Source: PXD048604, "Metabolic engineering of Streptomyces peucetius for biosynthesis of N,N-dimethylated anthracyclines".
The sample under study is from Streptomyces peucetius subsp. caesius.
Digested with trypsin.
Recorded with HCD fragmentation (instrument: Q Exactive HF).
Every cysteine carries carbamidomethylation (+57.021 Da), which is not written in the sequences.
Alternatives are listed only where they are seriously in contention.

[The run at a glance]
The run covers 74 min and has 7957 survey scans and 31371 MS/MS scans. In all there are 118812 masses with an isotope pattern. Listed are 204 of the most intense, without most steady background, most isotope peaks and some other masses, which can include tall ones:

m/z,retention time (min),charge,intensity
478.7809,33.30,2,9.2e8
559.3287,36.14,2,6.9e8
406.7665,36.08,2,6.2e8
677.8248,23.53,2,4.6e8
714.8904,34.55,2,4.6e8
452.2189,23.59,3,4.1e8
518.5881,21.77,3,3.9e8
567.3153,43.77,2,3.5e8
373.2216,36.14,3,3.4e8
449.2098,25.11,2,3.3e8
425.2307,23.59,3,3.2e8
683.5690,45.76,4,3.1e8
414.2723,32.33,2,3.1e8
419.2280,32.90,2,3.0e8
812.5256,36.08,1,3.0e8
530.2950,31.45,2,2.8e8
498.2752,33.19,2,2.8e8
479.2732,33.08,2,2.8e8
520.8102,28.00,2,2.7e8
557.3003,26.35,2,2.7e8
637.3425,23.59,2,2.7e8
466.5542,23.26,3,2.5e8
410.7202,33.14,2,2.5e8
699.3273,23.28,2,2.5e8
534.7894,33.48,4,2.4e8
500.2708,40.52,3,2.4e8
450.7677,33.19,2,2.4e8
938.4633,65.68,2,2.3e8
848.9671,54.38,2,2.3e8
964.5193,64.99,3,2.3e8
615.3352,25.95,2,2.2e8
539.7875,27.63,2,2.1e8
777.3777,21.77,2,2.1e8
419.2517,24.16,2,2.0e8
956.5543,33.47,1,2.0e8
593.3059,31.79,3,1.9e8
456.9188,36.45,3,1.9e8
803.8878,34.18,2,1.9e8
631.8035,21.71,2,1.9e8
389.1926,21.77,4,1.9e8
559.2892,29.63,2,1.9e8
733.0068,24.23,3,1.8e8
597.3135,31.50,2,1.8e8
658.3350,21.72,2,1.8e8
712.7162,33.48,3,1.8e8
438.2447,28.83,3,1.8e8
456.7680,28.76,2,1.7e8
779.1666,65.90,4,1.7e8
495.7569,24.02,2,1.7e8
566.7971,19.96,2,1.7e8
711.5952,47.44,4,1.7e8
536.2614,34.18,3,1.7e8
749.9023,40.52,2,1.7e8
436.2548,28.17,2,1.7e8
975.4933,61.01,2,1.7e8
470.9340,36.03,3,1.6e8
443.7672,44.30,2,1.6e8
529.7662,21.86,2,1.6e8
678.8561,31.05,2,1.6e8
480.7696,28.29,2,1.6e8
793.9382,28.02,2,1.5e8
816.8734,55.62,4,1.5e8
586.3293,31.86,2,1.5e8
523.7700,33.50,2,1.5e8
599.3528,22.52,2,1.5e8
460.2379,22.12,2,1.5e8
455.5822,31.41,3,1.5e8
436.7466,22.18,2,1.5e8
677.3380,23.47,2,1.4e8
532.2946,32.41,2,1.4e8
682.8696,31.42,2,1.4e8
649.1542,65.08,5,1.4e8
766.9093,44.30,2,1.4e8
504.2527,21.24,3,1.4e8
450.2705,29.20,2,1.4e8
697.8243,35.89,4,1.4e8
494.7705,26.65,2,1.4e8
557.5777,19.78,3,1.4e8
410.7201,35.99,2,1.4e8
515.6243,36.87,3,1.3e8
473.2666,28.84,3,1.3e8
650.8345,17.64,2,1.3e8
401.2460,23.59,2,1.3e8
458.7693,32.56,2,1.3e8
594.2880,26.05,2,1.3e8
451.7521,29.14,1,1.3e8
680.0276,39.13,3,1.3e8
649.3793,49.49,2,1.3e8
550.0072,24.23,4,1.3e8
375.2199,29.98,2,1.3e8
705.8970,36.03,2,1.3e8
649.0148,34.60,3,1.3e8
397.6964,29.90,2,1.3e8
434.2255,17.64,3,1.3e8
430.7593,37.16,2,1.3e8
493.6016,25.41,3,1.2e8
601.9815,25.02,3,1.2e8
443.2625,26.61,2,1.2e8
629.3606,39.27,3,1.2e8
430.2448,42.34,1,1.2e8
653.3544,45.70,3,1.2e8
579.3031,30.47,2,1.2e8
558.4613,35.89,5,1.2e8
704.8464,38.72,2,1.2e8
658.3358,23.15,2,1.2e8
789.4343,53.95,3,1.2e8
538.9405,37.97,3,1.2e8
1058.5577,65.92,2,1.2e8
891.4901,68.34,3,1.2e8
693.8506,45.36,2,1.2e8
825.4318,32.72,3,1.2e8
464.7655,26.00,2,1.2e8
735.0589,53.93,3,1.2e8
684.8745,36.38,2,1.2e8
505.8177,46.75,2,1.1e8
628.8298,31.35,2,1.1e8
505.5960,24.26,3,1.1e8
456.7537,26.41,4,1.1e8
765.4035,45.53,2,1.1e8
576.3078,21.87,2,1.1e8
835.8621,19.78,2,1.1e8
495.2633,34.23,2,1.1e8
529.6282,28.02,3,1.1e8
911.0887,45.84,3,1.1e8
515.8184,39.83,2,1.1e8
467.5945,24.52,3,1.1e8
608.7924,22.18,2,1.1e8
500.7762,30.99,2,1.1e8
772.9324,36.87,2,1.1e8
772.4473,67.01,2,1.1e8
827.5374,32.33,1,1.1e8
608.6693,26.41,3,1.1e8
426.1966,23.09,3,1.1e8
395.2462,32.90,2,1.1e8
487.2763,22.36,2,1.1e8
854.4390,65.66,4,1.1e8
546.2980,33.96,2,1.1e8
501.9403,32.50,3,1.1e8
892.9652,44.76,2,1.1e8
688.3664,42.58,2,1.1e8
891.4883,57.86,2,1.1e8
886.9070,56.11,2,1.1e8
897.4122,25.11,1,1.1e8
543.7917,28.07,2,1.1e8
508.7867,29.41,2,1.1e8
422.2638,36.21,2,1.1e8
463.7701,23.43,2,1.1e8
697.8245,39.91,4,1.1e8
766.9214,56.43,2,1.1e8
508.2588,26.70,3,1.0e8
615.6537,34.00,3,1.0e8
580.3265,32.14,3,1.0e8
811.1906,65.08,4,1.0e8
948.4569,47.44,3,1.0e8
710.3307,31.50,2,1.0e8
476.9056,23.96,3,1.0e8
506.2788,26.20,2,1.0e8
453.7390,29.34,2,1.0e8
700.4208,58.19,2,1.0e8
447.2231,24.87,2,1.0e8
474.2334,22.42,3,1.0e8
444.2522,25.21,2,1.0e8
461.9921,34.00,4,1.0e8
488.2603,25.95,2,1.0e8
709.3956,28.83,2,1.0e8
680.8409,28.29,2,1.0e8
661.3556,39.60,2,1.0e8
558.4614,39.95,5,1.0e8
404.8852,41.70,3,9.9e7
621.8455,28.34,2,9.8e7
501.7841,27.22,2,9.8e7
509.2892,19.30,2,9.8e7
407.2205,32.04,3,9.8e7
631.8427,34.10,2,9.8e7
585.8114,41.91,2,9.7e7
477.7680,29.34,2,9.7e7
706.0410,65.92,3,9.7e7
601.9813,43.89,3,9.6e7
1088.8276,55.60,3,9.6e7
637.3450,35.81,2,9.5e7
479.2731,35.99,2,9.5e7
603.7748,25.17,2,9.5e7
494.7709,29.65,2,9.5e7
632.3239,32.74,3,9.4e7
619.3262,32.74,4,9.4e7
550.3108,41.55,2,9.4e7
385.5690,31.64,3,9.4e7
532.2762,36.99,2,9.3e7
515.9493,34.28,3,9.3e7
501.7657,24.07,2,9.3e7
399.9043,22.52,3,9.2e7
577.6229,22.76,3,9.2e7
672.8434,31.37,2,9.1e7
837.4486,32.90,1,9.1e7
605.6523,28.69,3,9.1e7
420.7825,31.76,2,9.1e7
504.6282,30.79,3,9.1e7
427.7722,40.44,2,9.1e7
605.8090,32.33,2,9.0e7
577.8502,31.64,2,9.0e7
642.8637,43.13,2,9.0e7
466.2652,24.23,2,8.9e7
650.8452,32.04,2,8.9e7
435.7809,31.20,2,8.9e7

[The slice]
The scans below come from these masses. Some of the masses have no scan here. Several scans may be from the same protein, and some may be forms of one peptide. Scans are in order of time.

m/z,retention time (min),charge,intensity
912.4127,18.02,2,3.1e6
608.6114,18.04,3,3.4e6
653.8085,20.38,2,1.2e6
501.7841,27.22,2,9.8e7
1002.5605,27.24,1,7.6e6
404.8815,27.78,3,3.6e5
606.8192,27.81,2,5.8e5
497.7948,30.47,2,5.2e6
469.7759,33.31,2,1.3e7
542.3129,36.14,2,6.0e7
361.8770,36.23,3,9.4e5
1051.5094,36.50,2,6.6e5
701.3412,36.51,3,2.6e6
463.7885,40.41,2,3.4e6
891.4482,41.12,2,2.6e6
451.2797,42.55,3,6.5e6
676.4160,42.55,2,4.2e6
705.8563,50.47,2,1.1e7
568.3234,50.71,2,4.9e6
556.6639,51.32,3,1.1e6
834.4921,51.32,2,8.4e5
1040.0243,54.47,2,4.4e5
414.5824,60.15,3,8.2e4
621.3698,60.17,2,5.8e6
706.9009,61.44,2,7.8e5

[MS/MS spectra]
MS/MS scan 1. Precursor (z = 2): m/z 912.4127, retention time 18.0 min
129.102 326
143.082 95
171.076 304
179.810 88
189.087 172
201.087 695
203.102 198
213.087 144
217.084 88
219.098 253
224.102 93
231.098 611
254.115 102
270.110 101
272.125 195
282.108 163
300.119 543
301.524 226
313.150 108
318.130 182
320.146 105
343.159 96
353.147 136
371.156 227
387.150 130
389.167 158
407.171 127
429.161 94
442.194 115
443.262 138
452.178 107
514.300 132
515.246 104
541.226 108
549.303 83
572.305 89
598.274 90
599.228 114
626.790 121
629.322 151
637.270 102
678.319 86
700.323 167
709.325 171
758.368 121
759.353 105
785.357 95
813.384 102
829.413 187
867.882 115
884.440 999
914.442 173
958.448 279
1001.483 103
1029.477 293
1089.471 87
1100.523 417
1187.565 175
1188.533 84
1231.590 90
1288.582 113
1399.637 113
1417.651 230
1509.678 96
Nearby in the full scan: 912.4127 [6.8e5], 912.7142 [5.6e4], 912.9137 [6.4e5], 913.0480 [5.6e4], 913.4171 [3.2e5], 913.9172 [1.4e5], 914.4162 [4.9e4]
Putative IDs: {"ADKKADEAEAASTESTEA": 0.99}
Assignments:
m/z 201.087: y2-H2O
m/z 219.098: y2
m/z 254.115: internal AEA-H2O
m/z 272.125: internal AEA
m/z 300.119: internal STE-H2O
m/z 318.130: internal STE
m/z 320.146: y3
m/z 343.159: internal AEAA
m/z 387.150: internal ADEA
m/z 389.167: y4-H2O
m/z 407.171: y4
m/z 443.262: b4
m/z 514.300: b5
m/z 515.246: b10++
m/z 629.322: b6
m/z 637.270: y6
m/z 700.323: b14-H2O++
m/z 709.325: b14++
m/z 758.368: b7
m/z 829.413: b8
m/z 867.882: b17++
m/z 958.448: b9
m/z 1029.477: b10
m/z 1100.523: b11
m/z 1187.565: b12
m/z 1288.582: b13
m/z 1399.637: b14-H2O
m/z 1417.651: b14
m/z 1509.678: y15

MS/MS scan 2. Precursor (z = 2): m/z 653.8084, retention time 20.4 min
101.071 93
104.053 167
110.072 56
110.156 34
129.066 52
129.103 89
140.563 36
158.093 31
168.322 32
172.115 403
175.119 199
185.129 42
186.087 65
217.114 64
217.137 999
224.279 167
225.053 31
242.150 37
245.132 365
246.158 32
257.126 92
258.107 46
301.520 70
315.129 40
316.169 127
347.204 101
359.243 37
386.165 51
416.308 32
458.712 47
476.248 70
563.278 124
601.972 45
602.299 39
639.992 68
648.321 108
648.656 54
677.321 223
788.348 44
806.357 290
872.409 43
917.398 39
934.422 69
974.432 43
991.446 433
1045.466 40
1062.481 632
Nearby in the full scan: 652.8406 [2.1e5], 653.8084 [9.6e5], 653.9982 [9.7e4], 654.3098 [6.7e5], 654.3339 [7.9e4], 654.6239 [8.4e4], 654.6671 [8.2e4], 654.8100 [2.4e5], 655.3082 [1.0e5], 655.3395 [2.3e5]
Putative IDs: {"MLAGQENSETAR": 0.99}
From: DNA repair protein RecN (recN, A0ABY6I302)
Assignments:
m/z 101.071: imm(Q)
m/z 104.053: imm(M)
m/z 129.066: internal AG
m/z 158.093: y1-NH3
m/z 175.119: y1
m/z 185.129: internal LA
m/z 186.087: internal GQ
m/z 217.137: a2
m/z 242.150: internal LAG
m/z 245.132: b2
m/z 246.158: y2
m/z 257.126: internal AGQ
m/z 258.107: internal QE
m/z 315.129: internal GQE
m/z 316.169: b3
m/z 347.204: y3
m/z 386.165: internal AGQE
m/z 458.712: y8-H2O++
m/z 476.248: y4
m/z 563.278: y5
m/z 677.321: y6
m/z 788.348: y7-H2O
m/z 806.357: y7
m/z 917.398: y8-NH3
m/z 934.422: y8
m/z 991.446: y9
m/z 1062.481: y10

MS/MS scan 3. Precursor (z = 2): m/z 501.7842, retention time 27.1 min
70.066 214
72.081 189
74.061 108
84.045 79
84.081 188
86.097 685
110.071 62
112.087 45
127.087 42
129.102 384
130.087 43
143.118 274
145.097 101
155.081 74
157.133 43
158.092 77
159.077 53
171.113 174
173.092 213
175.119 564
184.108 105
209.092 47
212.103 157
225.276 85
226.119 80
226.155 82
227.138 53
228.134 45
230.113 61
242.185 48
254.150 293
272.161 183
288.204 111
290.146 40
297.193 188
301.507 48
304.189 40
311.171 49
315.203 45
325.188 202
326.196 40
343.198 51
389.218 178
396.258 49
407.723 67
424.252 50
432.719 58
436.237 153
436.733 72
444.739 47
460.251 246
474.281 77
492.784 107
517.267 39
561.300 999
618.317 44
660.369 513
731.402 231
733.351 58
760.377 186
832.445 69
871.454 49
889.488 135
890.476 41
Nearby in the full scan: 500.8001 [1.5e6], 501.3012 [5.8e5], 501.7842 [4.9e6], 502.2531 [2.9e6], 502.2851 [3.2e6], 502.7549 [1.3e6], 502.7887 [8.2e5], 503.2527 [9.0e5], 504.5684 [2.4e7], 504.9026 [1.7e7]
Putative IDs: {"LGTAVTAVDR": 0.99}
Assignments:
m/z 72.081: imm(V)
m/z 74.061: imm(T)
m/z 86.097: imm(L/I)
m/z 112.087: imm(R-NH3)
m/z 143.118: a2
m/z 145.097: internal TA-CO
m/z 155.081: internal TA-H2O
m/z 158.092: y1-NH3
m/z 159.077: internal GT
m/z 171.113: b2
m/z 173.092: internal TA
m/z 175.119: y1
m/z 212.103: internal GTA-H2O
m/z 230.113: internal GTA
m/z 254.150: b3-H2O
m/z 272.161: b3
m/z 290.146: y2
m/z 315.203: a4
m/z 325.188: b4-H2O
m/z 343.198: b4
m/z 389.218: y3
m/z 407.723: y8-H2O++
m/z 424.252: b5-H2O
m/z 436.237: y9-H2O++
m/z 460.251: y4
m/z 561.300: y5
m/z 660.369: y6
m/z 731.402: y7
m/z 832.445: y8

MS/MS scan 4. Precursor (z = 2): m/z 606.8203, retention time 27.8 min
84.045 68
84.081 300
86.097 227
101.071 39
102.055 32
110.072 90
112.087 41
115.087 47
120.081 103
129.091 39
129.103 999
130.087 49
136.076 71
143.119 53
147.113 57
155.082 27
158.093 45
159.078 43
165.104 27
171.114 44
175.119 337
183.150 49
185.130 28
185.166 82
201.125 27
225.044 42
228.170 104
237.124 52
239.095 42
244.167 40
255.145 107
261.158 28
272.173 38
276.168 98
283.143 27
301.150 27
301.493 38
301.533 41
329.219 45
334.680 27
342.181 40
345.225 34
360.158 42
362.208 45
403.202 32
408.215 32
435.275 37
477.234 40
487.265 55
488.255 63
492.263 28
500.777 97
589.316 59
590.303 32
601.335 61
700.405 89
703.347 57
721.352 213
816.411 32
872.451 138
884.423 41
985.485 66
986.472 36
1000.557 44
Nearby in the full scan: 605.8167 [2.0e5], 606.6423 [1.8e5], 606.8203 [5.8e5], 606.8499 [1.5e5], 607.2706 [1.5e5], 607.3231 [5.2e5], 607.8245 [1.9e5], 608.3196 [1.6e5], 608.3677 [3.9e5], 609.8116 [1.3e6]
Putative IDs: {"VKTYPFDTNK": 0.99}
Assignments:
m/z 84.081: imm(K-NH3)
m/z 120.081: imm(F)
m/z 129.103: y1-H2O
m/z 130.087: y1-NH3
m/z 136.076: imm(Y)
m/z 147.113: y1
m/z 228.170: b2
m/z 261.158: y2
m/z 329.219: b3
m/z 362.208: y3
m/z 477.234: y4
m/z 703.347: y6-H2O
m/z 721.352: y6
m/z 884.423: y7
m/z 985.485: y8

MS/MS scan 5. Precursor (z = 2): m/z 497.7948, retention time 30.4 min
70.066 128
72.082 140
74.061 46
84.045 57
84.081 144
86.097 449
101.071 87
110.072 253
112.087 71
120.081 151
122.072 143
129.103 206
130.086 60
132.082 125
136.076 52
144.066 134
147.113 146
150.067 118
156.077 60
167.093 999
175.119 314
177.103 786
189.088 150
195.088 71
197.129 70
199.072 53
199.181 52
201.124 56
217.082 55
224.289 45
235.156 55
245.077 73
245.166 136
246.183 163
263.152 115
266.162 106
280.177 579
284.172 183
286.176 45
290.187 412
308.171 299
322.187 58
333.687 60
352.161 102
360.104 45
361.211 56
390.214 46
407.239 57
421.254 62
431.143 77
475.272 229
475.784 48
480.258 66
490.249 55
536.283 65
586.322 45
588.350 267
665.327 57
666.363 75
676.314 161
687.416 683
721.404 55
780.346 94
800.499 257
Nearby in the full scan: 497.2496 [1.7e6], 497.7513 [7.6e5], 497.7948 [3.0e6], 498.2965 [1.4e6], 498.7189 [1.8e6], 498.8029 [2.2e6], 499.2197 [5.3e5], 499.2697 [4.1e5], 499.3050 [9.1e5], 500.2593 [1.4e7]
Putative IDs: no peptide assigned

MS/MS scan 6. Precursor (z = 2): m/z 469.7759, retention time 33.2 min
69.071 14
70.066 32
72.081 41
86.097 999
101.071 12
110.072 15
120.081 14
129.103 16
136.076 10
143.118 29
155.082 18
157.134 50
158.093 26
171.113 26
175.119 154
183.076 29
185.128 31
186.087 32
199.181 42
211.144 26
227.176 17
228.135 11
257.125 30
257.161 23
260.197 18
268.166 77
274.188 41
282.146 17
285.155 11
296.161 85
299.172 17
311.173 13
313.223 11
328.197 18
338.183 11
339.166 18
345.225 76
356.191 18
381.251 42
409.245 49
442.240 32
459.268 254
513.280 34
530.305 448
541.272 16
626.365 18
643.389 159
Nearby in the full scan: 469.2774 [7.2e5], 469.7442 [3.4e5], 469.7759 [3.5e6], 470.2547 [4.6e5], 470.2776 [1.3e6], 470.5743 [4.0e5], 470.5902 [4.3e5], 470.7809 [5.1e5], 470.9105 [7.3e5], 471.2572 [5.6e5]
Putative IDs: not identified

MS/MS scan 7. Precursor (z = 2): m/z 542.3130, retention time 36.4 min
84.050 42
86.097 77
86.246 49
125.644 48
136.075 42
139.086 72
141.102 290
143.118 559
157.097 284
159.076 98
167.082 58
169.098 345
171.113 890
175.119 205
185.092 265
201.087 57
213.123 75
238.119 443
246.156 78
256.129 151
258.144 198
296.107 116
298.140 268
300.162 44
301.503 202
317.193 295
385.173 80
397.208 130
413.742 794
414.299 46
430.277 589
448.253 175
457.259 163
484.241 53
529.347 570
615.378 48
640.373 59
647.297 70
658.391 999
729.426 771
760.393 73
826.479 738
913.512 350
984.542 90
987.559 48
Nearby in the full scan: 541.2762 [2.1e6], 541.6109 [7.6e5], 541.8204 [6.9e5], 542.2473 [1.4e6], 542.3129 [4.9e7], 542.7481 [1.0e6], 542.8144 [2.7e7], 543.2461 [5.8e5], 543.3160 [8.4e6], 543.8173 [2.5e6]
Putative IDs: {"VASPAEVIAAR": 0.99}
Assignments:
m/z 86.097: imm(L/I)
m/z 141.102: internal PA-CO
m/z 143.118: a2
m/z 157.097: internal SP-CO
m/z 159.076: internal AS
m/z 167.082: internal SP-H2O
m/z 169.098: internal PA
m/z 171.113: b2
m/z 175.119: y1
m/z 185.092: internal SP
m/z 201.087: internal AE
m/z 238.119: internal ASP-H2O
m/z 246.156: y2
m/z 256.129: internal ASP
m/z 258.144: b3
m/z 298.140: internal PAE
m/z 317.193: y3
m/z 385.173: internal SPAE
m/z 397.208: internal PAEV
m/z 413.742: y8++
m/z 430.277: y4
m/z 448.253: y9-H2O++
m/z 457.259: y9++
m/z 529.347: y5
m/z 640.373: y6-H2O
m/z 658.391: y6
m/z 729.426: y7
m/z 826.479: y8
m/z 913.512: y9
m/z 984.542: y10

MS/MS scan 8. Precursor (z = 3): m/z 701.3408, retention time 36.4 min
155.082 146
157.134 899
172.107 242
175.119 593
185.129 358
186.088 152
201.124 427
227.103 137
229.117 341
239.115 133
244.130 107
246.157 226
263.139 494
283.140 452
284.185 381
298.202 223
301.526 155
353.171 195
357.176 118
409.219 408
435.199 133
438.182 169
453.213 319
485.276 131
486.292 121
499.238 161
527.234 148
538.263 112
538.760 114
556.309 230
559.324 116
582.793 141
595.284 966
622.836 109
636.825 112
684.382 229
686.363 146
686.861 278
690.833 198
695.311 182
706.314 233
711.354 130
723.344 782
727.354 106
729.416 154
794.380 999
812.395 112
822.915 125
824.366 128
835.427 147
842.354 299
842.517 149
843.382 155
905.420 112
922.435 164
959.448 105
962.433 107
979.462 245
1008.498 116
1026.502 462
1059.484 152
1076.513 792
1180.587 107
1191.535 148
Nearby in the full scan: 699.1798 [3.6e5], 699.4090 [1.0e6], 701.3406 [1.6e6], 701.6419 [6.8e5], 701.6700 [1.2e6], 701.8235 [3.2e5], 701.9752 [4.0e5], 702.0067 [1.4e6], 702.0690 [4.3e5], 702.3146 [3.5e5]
Putative IDs: {"ALFGNAHTVDPGQAQGEYAR": 0.99}
Assignments:
m/z 155.082: internal PG
m/z 157.134: a2
m/z 175.119: y1
m/z 185.129: b2
m/z 186.088: internal NA
m/z 201.124: internal TV
m/z 239.115: internal HT
m/z 246.157: y2
m/z 283.140: internal PGQ
m/z 353.171: y6-H2O++
m/z 409.219: y3
m/z 453.213: y8-NH3++
m/z 538.263: y4
m/z 538.760: y10++
m/z 595.284: y5
m/z 706.314: y6-NH3
m/z 711.354: b7
m/z 723.344: y6
m/z 794.380: y7
m/z 905.420: y8-NH3
m/z 922.435: y8
m/z 959.448: y18++
m/z 962.433: y9-NH3
m/z 979.462: y9
m/z 1008.498: b10-H2O
m/z 1026.502: b10
m/z 1059.484: y10-NH3
m/z 1076.513: y10
m/z 1180.587: b12
m/z 1191.535: y11

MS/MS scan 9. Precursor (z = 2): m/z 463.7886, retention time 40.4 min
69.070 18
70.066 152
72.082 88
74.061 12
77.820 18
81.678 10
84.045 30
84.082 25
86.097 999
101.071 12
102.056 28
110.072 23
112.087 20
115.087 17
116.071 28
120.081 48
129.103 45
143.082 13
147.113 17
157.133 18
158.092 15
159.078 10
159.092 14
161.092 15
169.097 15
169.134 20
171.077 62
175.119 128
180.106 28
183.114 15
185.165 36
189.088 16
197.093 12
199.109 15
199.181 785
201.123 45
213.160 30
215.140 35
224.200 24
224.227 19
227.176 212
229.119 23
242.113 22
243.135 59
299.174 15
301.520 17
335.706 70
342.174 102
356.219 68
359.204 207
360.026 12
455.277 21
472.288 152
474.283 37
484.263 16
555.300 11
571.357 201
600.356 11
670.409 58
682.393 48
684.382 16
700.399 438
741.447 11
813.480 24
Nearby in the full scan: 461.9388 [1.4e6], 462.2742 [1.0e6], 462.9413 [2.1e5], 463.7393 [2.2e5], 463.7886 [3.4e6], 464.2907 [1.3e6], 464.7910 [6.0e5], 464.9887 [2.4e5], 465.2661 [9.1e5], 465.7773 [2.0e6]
Putative IDs: {"LIEVLPSR": 0.99}
Assignments:
m/z 70.066: imm(P)
m/z 72.082: imm(V)
m/z 84.045: imm(E-H2O)
m/z 86.097: imm(L/I)
m/z 102.056: imm(E)
m/z 112.087: imm(R-NH3)
m/z 158.092: y1-NH3
m/z 175.119: y1
m/z 185.165: internal VL-CO
m/z 199.181: a2
m/z 201.123: internal EV-CO
m/z 213.160: internal VL
m/z 215.140: internal IE-CO
m/z 227.176: b2
m/z 229.119: internal EV
m/z 243.135: internal IE
m/z 342.174: y3-NH3
m/z 356.219: b3
m/z 359.204: y3
m/z 472.288: y4
m/z 571.357: y5
m/z 682.393: y6-H2O
m/z 700.399: y6
m/z 813.480: y7

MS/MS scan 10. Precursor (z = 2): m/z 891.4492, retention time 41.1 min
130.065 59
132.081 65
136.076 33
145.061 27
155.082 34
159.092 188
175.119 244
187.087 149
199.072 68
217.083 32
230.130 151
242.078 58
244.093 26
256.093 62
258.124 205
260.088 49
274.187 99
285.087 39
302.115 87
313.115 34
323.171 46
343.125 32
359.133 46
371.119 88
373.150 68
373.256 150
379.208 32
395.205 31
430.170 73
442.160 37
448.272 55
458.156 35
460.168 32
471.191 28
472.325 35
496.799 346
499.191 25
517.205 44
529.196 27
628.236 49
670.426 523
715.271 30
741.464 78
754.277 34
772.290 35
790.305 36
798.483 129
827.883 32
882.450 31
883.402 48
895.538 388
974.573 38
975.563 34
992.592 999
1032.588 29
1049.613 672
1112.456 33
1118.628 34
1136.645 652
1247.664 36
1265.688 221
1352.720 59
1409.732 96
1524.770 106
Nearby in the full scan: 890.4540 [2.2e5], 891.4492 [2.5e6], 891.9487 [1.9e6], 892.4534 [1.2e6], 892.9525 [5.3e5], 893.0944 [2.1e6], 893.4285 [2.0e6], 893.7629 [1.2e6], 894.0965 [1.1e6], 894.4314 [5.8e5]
Putative IDs: {"AWDGSESGPPGAPTVVVR": 0.99}
Assignments:
m/z 145.061: internal GS
m/z 155.082: internal GP
m/z 159.092: imm(W)
m/z 175.119: y1
m/z 199.072: internal SE-H2O
m/z 217.083: internal SE
m/z 230.130: a2
m/z 242.078: internal DGS-H2O
m/z 258.124: b2
m/z 260.088: internal DGS
m/z 274.187: y2
m/z 302.115: internal WD
m/z 323.171: internal PPGA
m/z 359.133: internal WDG
m/z 373.150: b3
m/z 373.256: y3
m/z 430.170: b4
m/z 448.272: y9++
m/z 472.325: y4
m/z 496.799: y10++
m/z 499.191: b5-H2O
m/z 517.205: b5
m/z 628.236: b6-H2O
m/z 670.426: y6
m/z 715.271: b7-H2O
m/z 741.464: y7
m/z 772.290: b8-H2O
m/z 790.305: b8
m/z 798.483: y8
m/z 895.538: y9
m/z 974.573: y10-H2O
m/z 975.563: y10-NH3
m/z 992.592: y10
m/z 1032.588: y11-NH3
m/z 1049.613: y11
m/z 1118.628: y12-H2O
m/z 1136.645: y12
m/z 1265.688: y13
m/z 1352.720: y14
m/z 1409.732: y15
m/z 1524.770: y16

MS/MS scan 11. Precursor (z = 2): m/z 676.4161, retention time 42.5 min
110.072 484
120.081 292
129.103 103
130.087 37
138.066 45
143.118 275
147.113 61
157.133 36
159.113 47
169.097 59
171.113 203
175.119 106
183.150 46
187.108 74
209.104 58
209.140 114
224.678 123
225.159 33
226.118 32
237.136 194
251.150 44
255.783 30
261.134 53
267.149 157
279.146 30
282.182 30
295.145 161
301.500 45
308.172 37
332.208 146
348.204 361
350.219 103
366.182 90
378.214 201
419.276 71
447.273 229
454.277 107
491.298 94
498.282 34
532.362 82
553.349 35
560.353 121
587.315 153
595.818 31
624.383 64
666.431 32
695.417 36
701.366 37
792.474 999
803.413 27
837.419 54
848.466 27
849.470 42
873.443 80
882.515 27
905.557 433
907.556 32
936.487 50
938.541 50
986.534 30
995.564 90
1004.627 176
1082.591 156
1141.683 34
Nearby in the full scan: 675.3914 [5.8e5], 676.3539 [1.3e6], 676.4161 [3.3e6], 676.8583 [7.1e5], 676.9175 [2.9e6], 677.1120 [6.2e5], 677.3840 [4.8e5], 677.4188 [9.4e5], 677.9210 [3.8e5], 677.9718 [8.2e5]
Putative IDs: {"PLHVLPAPAPALR": 0.99}
From: Secreted protein (OGH68_05540, A0ABY6I5F4)
Assignments:
m/z 110.072: imm(H)
m/z 169.097: internal PA
m/z 175.119: y1
m/z 183.150: a2
m/z 209.140: internal HV-CO
m/z 237.136: internal HV
m/z 251.150: internal LH
m/z 282.182: internal LPA
m/z 348.204: b3
m/z 350.219: internal LHV
m/z 419.276: a4
m/z 447.273: b4
m/z 532.362: a5
m/z 560.353: b5
m/z 624.383: y6
m/z 695.417: y7
m/z 792.474: y8
m/z 905.557: y9
m/z 1004.627: y10
m/z 1141.683: y11

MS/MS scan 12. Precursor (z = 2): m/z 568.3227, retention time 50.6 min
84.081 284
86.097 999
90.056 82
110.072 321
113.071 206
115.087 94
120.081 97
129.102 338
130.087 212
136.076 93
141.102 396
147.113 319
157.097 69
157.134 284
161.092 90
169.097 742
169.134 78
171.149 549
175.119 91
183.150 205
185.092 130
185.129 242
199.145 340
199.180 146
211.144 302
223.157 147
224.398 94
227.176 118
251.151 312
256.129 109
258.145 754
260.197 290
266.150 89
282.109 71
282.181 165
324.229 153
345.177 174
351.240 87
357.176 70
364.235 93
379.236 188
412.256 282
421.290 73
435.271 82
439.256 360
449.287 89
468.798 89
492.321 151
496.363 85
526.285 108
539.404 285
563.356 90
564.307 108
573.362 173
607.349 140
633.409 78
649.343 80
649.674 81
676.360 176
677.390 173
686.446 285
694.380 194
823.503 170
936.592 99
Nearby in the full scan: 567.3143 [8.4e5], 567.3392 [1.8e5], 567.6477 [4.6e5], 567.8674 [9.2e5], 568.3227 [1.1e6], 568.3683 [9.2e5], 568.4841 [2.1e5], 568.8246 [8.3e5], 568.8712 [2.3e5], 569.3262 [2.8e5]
Putative IDs: {"LAPAPLLDSPAA": 0.99}
From: Secreted protein (OGH68_05540, A0ABY6I5F4)
Assignments:
m/z 86.097: imm(L/I)
m/z 90.056: y1
m/z 157.134: a2
m/z 161.092: y2
m/z 185.129: b2
m/z 256.129: internal SPA
m/z 258.145: y3
m/z 266.150: internal PAP
m/z 282.181: b3
m/z 324.229: internal PLL
m/z 345.177: y4
m/z 379.236: internal PAPL
m/z 439.256: internal PLLD
m/z 492.321: internal PAPLL
m/z 526.285: internal PLLDS
m/z 563.356: b6
m/z 607.349: internal PAPLLD
Likely interfering peptide: VVLHLALELK (2+, m/z 567.87): y1 147.113, b2 199.145, y2 260.197, b4 449.287, y5 573.362, b6 633.409, y6 686.446, y7 823.503, y8 936.592

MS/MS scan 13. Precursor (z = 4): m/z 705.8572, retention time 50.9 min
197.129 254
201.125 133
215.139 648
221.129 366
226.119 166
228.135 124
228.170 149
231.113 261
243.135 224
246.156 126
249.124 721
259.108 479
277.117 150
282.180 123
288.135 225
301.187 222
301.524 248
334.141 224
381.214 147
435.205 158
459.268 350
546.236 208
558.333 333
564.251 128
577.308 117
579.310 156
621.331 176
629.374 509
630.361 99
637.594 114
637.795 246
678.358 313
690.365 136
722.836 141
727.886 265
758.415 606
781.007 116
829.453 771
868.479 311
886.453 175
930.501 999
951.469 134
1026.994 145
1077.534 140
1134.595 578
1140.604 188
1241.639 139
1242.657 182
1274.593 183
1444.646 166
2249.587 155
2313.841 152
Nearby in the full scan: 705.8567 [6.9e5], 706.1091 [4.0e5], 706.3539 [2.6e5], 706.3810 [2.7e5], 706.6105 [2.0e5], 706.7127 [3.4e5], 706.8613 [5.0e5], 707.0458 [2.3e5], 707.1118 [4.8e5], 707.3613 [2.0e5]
Putative IDs: {"ELVGAINAHGPFAVGLSGEDAHTMTAVR": 0.90}
Assignments:
m/z 215.139: a2
m/z 243.135: b2
m/z 381.214: b4-H2O
m/z 577.308: y5
m/z 637.795: y12++
m/z 678.358: y6
m/z 722.836: y14++
m/z 886.453: y8
m/z 1026.994: y20++
m/z 1274.593: y12

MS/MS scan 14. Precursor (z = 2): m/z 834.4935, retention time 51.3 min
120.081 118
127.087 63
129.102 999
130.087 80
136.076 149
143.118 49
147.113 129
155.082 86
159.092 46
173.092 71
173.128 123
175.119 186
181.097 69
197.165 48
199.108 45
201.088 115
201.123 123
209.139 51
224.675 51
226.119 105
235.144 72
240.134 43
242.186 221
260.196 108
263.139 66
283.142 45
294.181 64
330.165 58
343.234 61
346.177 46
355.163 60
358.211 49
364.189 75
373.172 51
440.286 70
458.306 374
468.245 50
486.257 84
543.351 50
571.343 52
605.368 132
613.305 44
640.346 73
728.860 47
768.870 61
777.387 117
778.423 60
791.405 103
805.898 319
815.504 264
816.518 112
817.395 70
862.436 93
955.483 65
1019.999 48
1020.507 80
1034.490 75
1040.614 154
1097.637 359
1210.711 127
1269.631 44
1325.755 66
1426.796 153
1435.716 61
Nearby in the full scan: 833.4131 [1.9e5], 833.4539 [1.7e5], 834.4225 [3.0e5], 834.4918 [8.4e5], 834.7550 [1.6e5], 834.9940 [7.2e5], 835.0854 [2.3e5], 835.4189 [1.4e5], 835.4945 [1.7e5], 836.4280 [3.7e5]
Putative IDs: {"IKTDIGPQPLFPTLK": 0.99}
Assignments:
m/z 120.081: imm(F)
m/z 129.102: y1-H2O
m/z 130.087: y1-NH3
m/z 147.113: y1
m/z 242.186: b2
m/z 260.196: y2
m/z 283.142: internal GPQ
m/z 330.165: internal TDI
m/z 343.234: b3
m/z 346.177: internal FPT
m/z 358.211: internal PLF
m/z 440.286: y4-H2O
m/z 543.351: a5
m/z 571.343: b5
m/z 605.368: y5
m/z 815.504: y7
m/z 1040.614: y9
m/z 1097.637: y10
m/z 1210.711: y11
m/z 1325.755: y12
m/z 1426.796: y13

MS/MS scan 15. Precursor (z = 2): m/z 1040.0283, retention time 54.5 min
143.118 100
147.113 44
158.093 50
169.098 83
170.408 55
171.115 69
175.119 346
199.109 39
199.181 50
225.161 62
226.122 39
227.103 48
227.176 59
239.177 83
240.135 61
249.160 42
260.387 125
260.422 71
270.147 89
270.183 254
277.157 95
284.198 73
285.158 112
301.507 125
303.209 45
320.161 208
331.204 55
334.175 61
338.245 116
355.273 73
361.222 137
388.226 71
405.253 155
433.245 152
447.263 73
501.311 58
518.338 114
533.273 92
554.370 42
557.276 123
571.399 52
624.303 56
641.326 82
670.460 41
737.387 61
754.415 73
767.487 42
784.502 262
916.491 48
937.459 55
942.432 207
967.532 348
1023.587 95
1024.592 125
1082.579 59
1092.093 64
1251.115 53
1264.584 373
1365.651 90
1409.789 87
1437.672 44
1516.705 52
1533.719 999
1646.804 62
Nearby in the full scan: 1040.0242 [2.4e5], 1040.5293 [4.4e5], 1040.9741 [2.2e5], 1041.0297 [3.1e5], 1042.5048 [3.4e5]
Putative IDs: {"LGVYLPATPTEFQEGDVSR": 0.99}
Assignments:
m/z 143.118: a2
m/z 158.093: y1-NH3
m/z 171.115: b2
m/z 175.119: y1
m/z 270.147: internal PAT
m/z 270.183: b3
m/z 320.161: internal GVY
m/z 361.222: y3
m/z 405.253: a4
m/z 433.245: b4
m/z 533.273: y5
m/z 1264.584: y11
m/z 1365.651: y12
m/z 1516.705: y14-NH3
m/z 1533.719: y14
m/z 1646.804: y15

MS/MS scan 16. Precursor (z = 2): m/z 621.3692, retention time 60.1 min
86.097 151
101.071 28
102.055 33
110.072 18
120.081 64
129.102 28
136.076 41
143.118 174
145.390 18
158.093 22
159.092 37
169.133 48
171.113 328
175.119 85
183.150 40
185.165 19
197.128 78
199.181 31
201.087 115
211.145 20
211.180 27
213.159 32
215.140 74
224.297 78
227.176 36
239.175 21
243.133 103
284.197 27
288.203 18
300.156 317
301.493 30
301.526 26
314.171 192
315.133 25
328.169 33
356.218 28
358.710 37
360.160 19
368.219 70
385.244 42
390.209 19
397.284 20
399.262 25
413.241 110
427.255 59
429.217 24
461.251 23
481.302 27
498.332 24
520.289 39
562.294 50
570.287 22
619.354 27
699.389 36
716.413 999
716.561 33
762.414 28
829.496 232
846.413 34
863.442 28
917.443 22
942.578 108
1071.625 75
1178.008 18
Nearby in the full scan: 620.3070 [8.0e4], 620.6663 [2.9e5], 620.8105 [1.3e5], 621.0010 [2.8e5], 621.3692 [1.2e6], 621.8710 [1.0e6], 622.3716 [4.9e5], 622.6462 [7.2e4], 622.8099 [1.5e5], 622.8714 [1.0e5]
Putative IDs: {"VAELLPVMTLR": 0.99}
From: Secreted protein (OGH68_05540, A0ABY6I5F4)
Assignments:
m/z 86.097: imm(L/I)
m/z 102.055: imm(E)
m/z 143.118: a2
m/z 158.093: y1-NH3
m/z 169.133: internal PV-CO
m/z 171.113: b2
m/z 175.119: y1
m/z 183.150: internal LP-CO
m/z 197.128: internal PV
m/z 199.181: internal LL-CO
m/z 201.087: internal AE
m/z 211.145: internal LP
m/z 215.140: internal TL
m/z 227.176: internal LL
m/z 243.133: internal EL
m/z 288.203: y2
m/z 300.156: b3
m/z 314.171: internal AEL
m/z 328.169: internal PVM
m/z 356.218: internal ELL
m/z 358.710: y6++
m/z 385.244: a4
m/z 413.241: b4
m/z 427.255: internal AELL
m/z 429.217: internal PVMT
m/z 520.289: y4
m/z 619.354: y5
m/z 699.389: y6-NH3
m/z 716.413: y6
m/z 829.496: y7
m/z 942.578: y8
m/z 1071.625: y9
Likely interfering peptide: ADQLAAVASGLTSLTAGASR (3+, m/z 620.67): b3 315.133, y4 390.209, y6 562.294, b6 570.287, y8 762.414

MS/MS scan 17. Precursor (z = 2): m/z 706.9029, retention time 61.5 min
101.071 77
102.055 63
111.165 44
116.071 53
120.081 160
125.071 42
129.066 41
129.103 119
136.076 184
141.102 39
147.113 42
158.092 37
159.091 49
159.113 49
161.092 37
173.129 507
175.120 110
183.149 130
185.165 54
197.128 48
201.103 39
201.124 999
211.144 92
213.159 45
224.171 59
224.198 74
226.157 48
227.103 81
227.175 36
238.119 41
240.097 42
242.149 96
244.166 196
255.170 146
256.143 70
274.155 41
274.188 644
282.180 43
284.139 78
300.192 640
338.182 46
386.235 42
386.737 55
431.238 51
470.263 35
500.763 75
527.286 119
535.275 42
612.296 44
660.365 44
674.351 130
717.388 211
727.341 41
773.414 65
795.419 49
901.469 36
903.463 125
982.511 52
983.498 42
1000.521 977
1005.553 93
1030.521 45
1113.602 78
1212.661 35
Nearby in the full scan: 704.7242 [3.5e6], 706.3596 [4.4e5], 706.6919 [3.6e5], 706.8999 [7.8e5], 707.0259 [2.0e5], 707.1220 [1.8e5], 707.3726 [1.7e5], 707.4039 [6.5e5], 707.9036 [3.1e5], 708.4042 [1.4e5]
Putative IDs: {"SIVLPWGTVADVR": 0.99}
Assignments:
m/z 158.092: y1-NH3
m/z 159.091: imm(W)
m/z 173.129: a2
m/z 175.120: y1
m/z 183.149: internal LP-CO
m/z 185.165: internal IV-CO
m/z 201.124: b2
m/z 211.144: internal LP
m/z 213.159: internal IV
m/z 256.143: internal PW-CO
m/z 274.188: y2
m/z 282.180: b3-H2O
m/z 284.139: internal PW
m/z 300.192: b3
m/z 500.763: y9++
m/z 660.365: y6
m/z 717.388: y7
m/z 903.463: y8
m/z 982.511: y9-H2O
m/z 983.498: y9-NH3
m/z 1000.521: y9
m/z 1113.602: y10
m/z 1212.661: y11
Likely interfering peptide: GALQTDFPASVEQVFGPEPK (3+, m/z 706.36): b2 129.066, y1 147.113, b3 242.149, y2 244.166, y4 470.263, y6 674.351, y7 773.414, y9 1030.521

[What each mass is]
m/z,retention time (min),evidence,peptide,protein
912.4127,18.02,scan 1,ADKKADEAEAASTESTEA,-
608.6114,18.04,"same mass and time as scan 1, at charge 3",ADKKADEAEAASTESTEA,-
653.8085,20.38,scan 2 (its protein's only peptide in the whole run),MLAGQENSETAR,recN (rests on one peptide)
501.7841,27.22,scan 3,LGTAVTAVDR,-
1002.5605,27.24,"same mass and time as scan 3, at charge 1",LGTAVTAVDR,-
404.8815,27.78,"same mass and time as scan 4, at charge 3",VKTYPFDTNK,-
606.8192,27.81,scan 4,VKTYPFDTNK,-
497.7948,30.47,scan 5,unknown,-
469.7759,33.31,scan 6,unknown,-
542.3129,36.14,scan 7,VASPAEVIAAR,-
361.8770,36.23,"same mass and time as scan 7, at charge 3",VASPAEVIAAR,-
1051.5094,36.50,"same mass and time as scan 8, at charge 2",ALFGNAHTVDPGQAQGEYAR,-
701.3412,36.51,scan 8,ALFGNAHTVDPGQAQGEYAR,-
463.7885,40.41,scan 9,LIEVLPSR,-
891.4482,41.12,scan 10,AWDGSESGPPGAPTVVVR,-
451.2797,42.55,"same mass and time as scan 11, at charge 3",PLHVLPAPAPALR,Secreted protein (A0ABY6I5F4)
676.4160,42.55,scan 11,PLHVLPAPAPALR,Secreted protein (A0ABY6I5F4)
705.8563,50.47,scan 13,ELVGAINAHGPFAVGLSGEDAHTMTAVR,-
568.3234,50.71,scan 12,LAPAPLLDSPAA,Secreted protein (A0ABY6I5F4)
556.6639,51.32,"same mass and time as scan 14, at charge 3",IKTDIGPQPLFPTLK,-
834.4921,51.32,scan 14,IKTDIGPQPLFPTLK,-
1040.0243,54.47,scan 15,LGVYLPATPTEFQEGDVSR,-
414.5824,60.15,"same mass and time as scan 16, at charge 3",VAELLPVMTLR,Secreted protein (A0ABY6I5F4)
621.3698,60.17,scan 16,VAELLPVMTLR,Secreted protein (A0ABY6I5F4)
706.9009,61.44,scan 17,SIVLPWGTVADVR,-

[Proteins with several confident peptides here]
- Scans 11, 12 and 16: 3 peptides of Secreted protein (OGH68_05540, A0ABY6I5F4). These scans cover residues 2-14 and 174-196 of its 196 residues.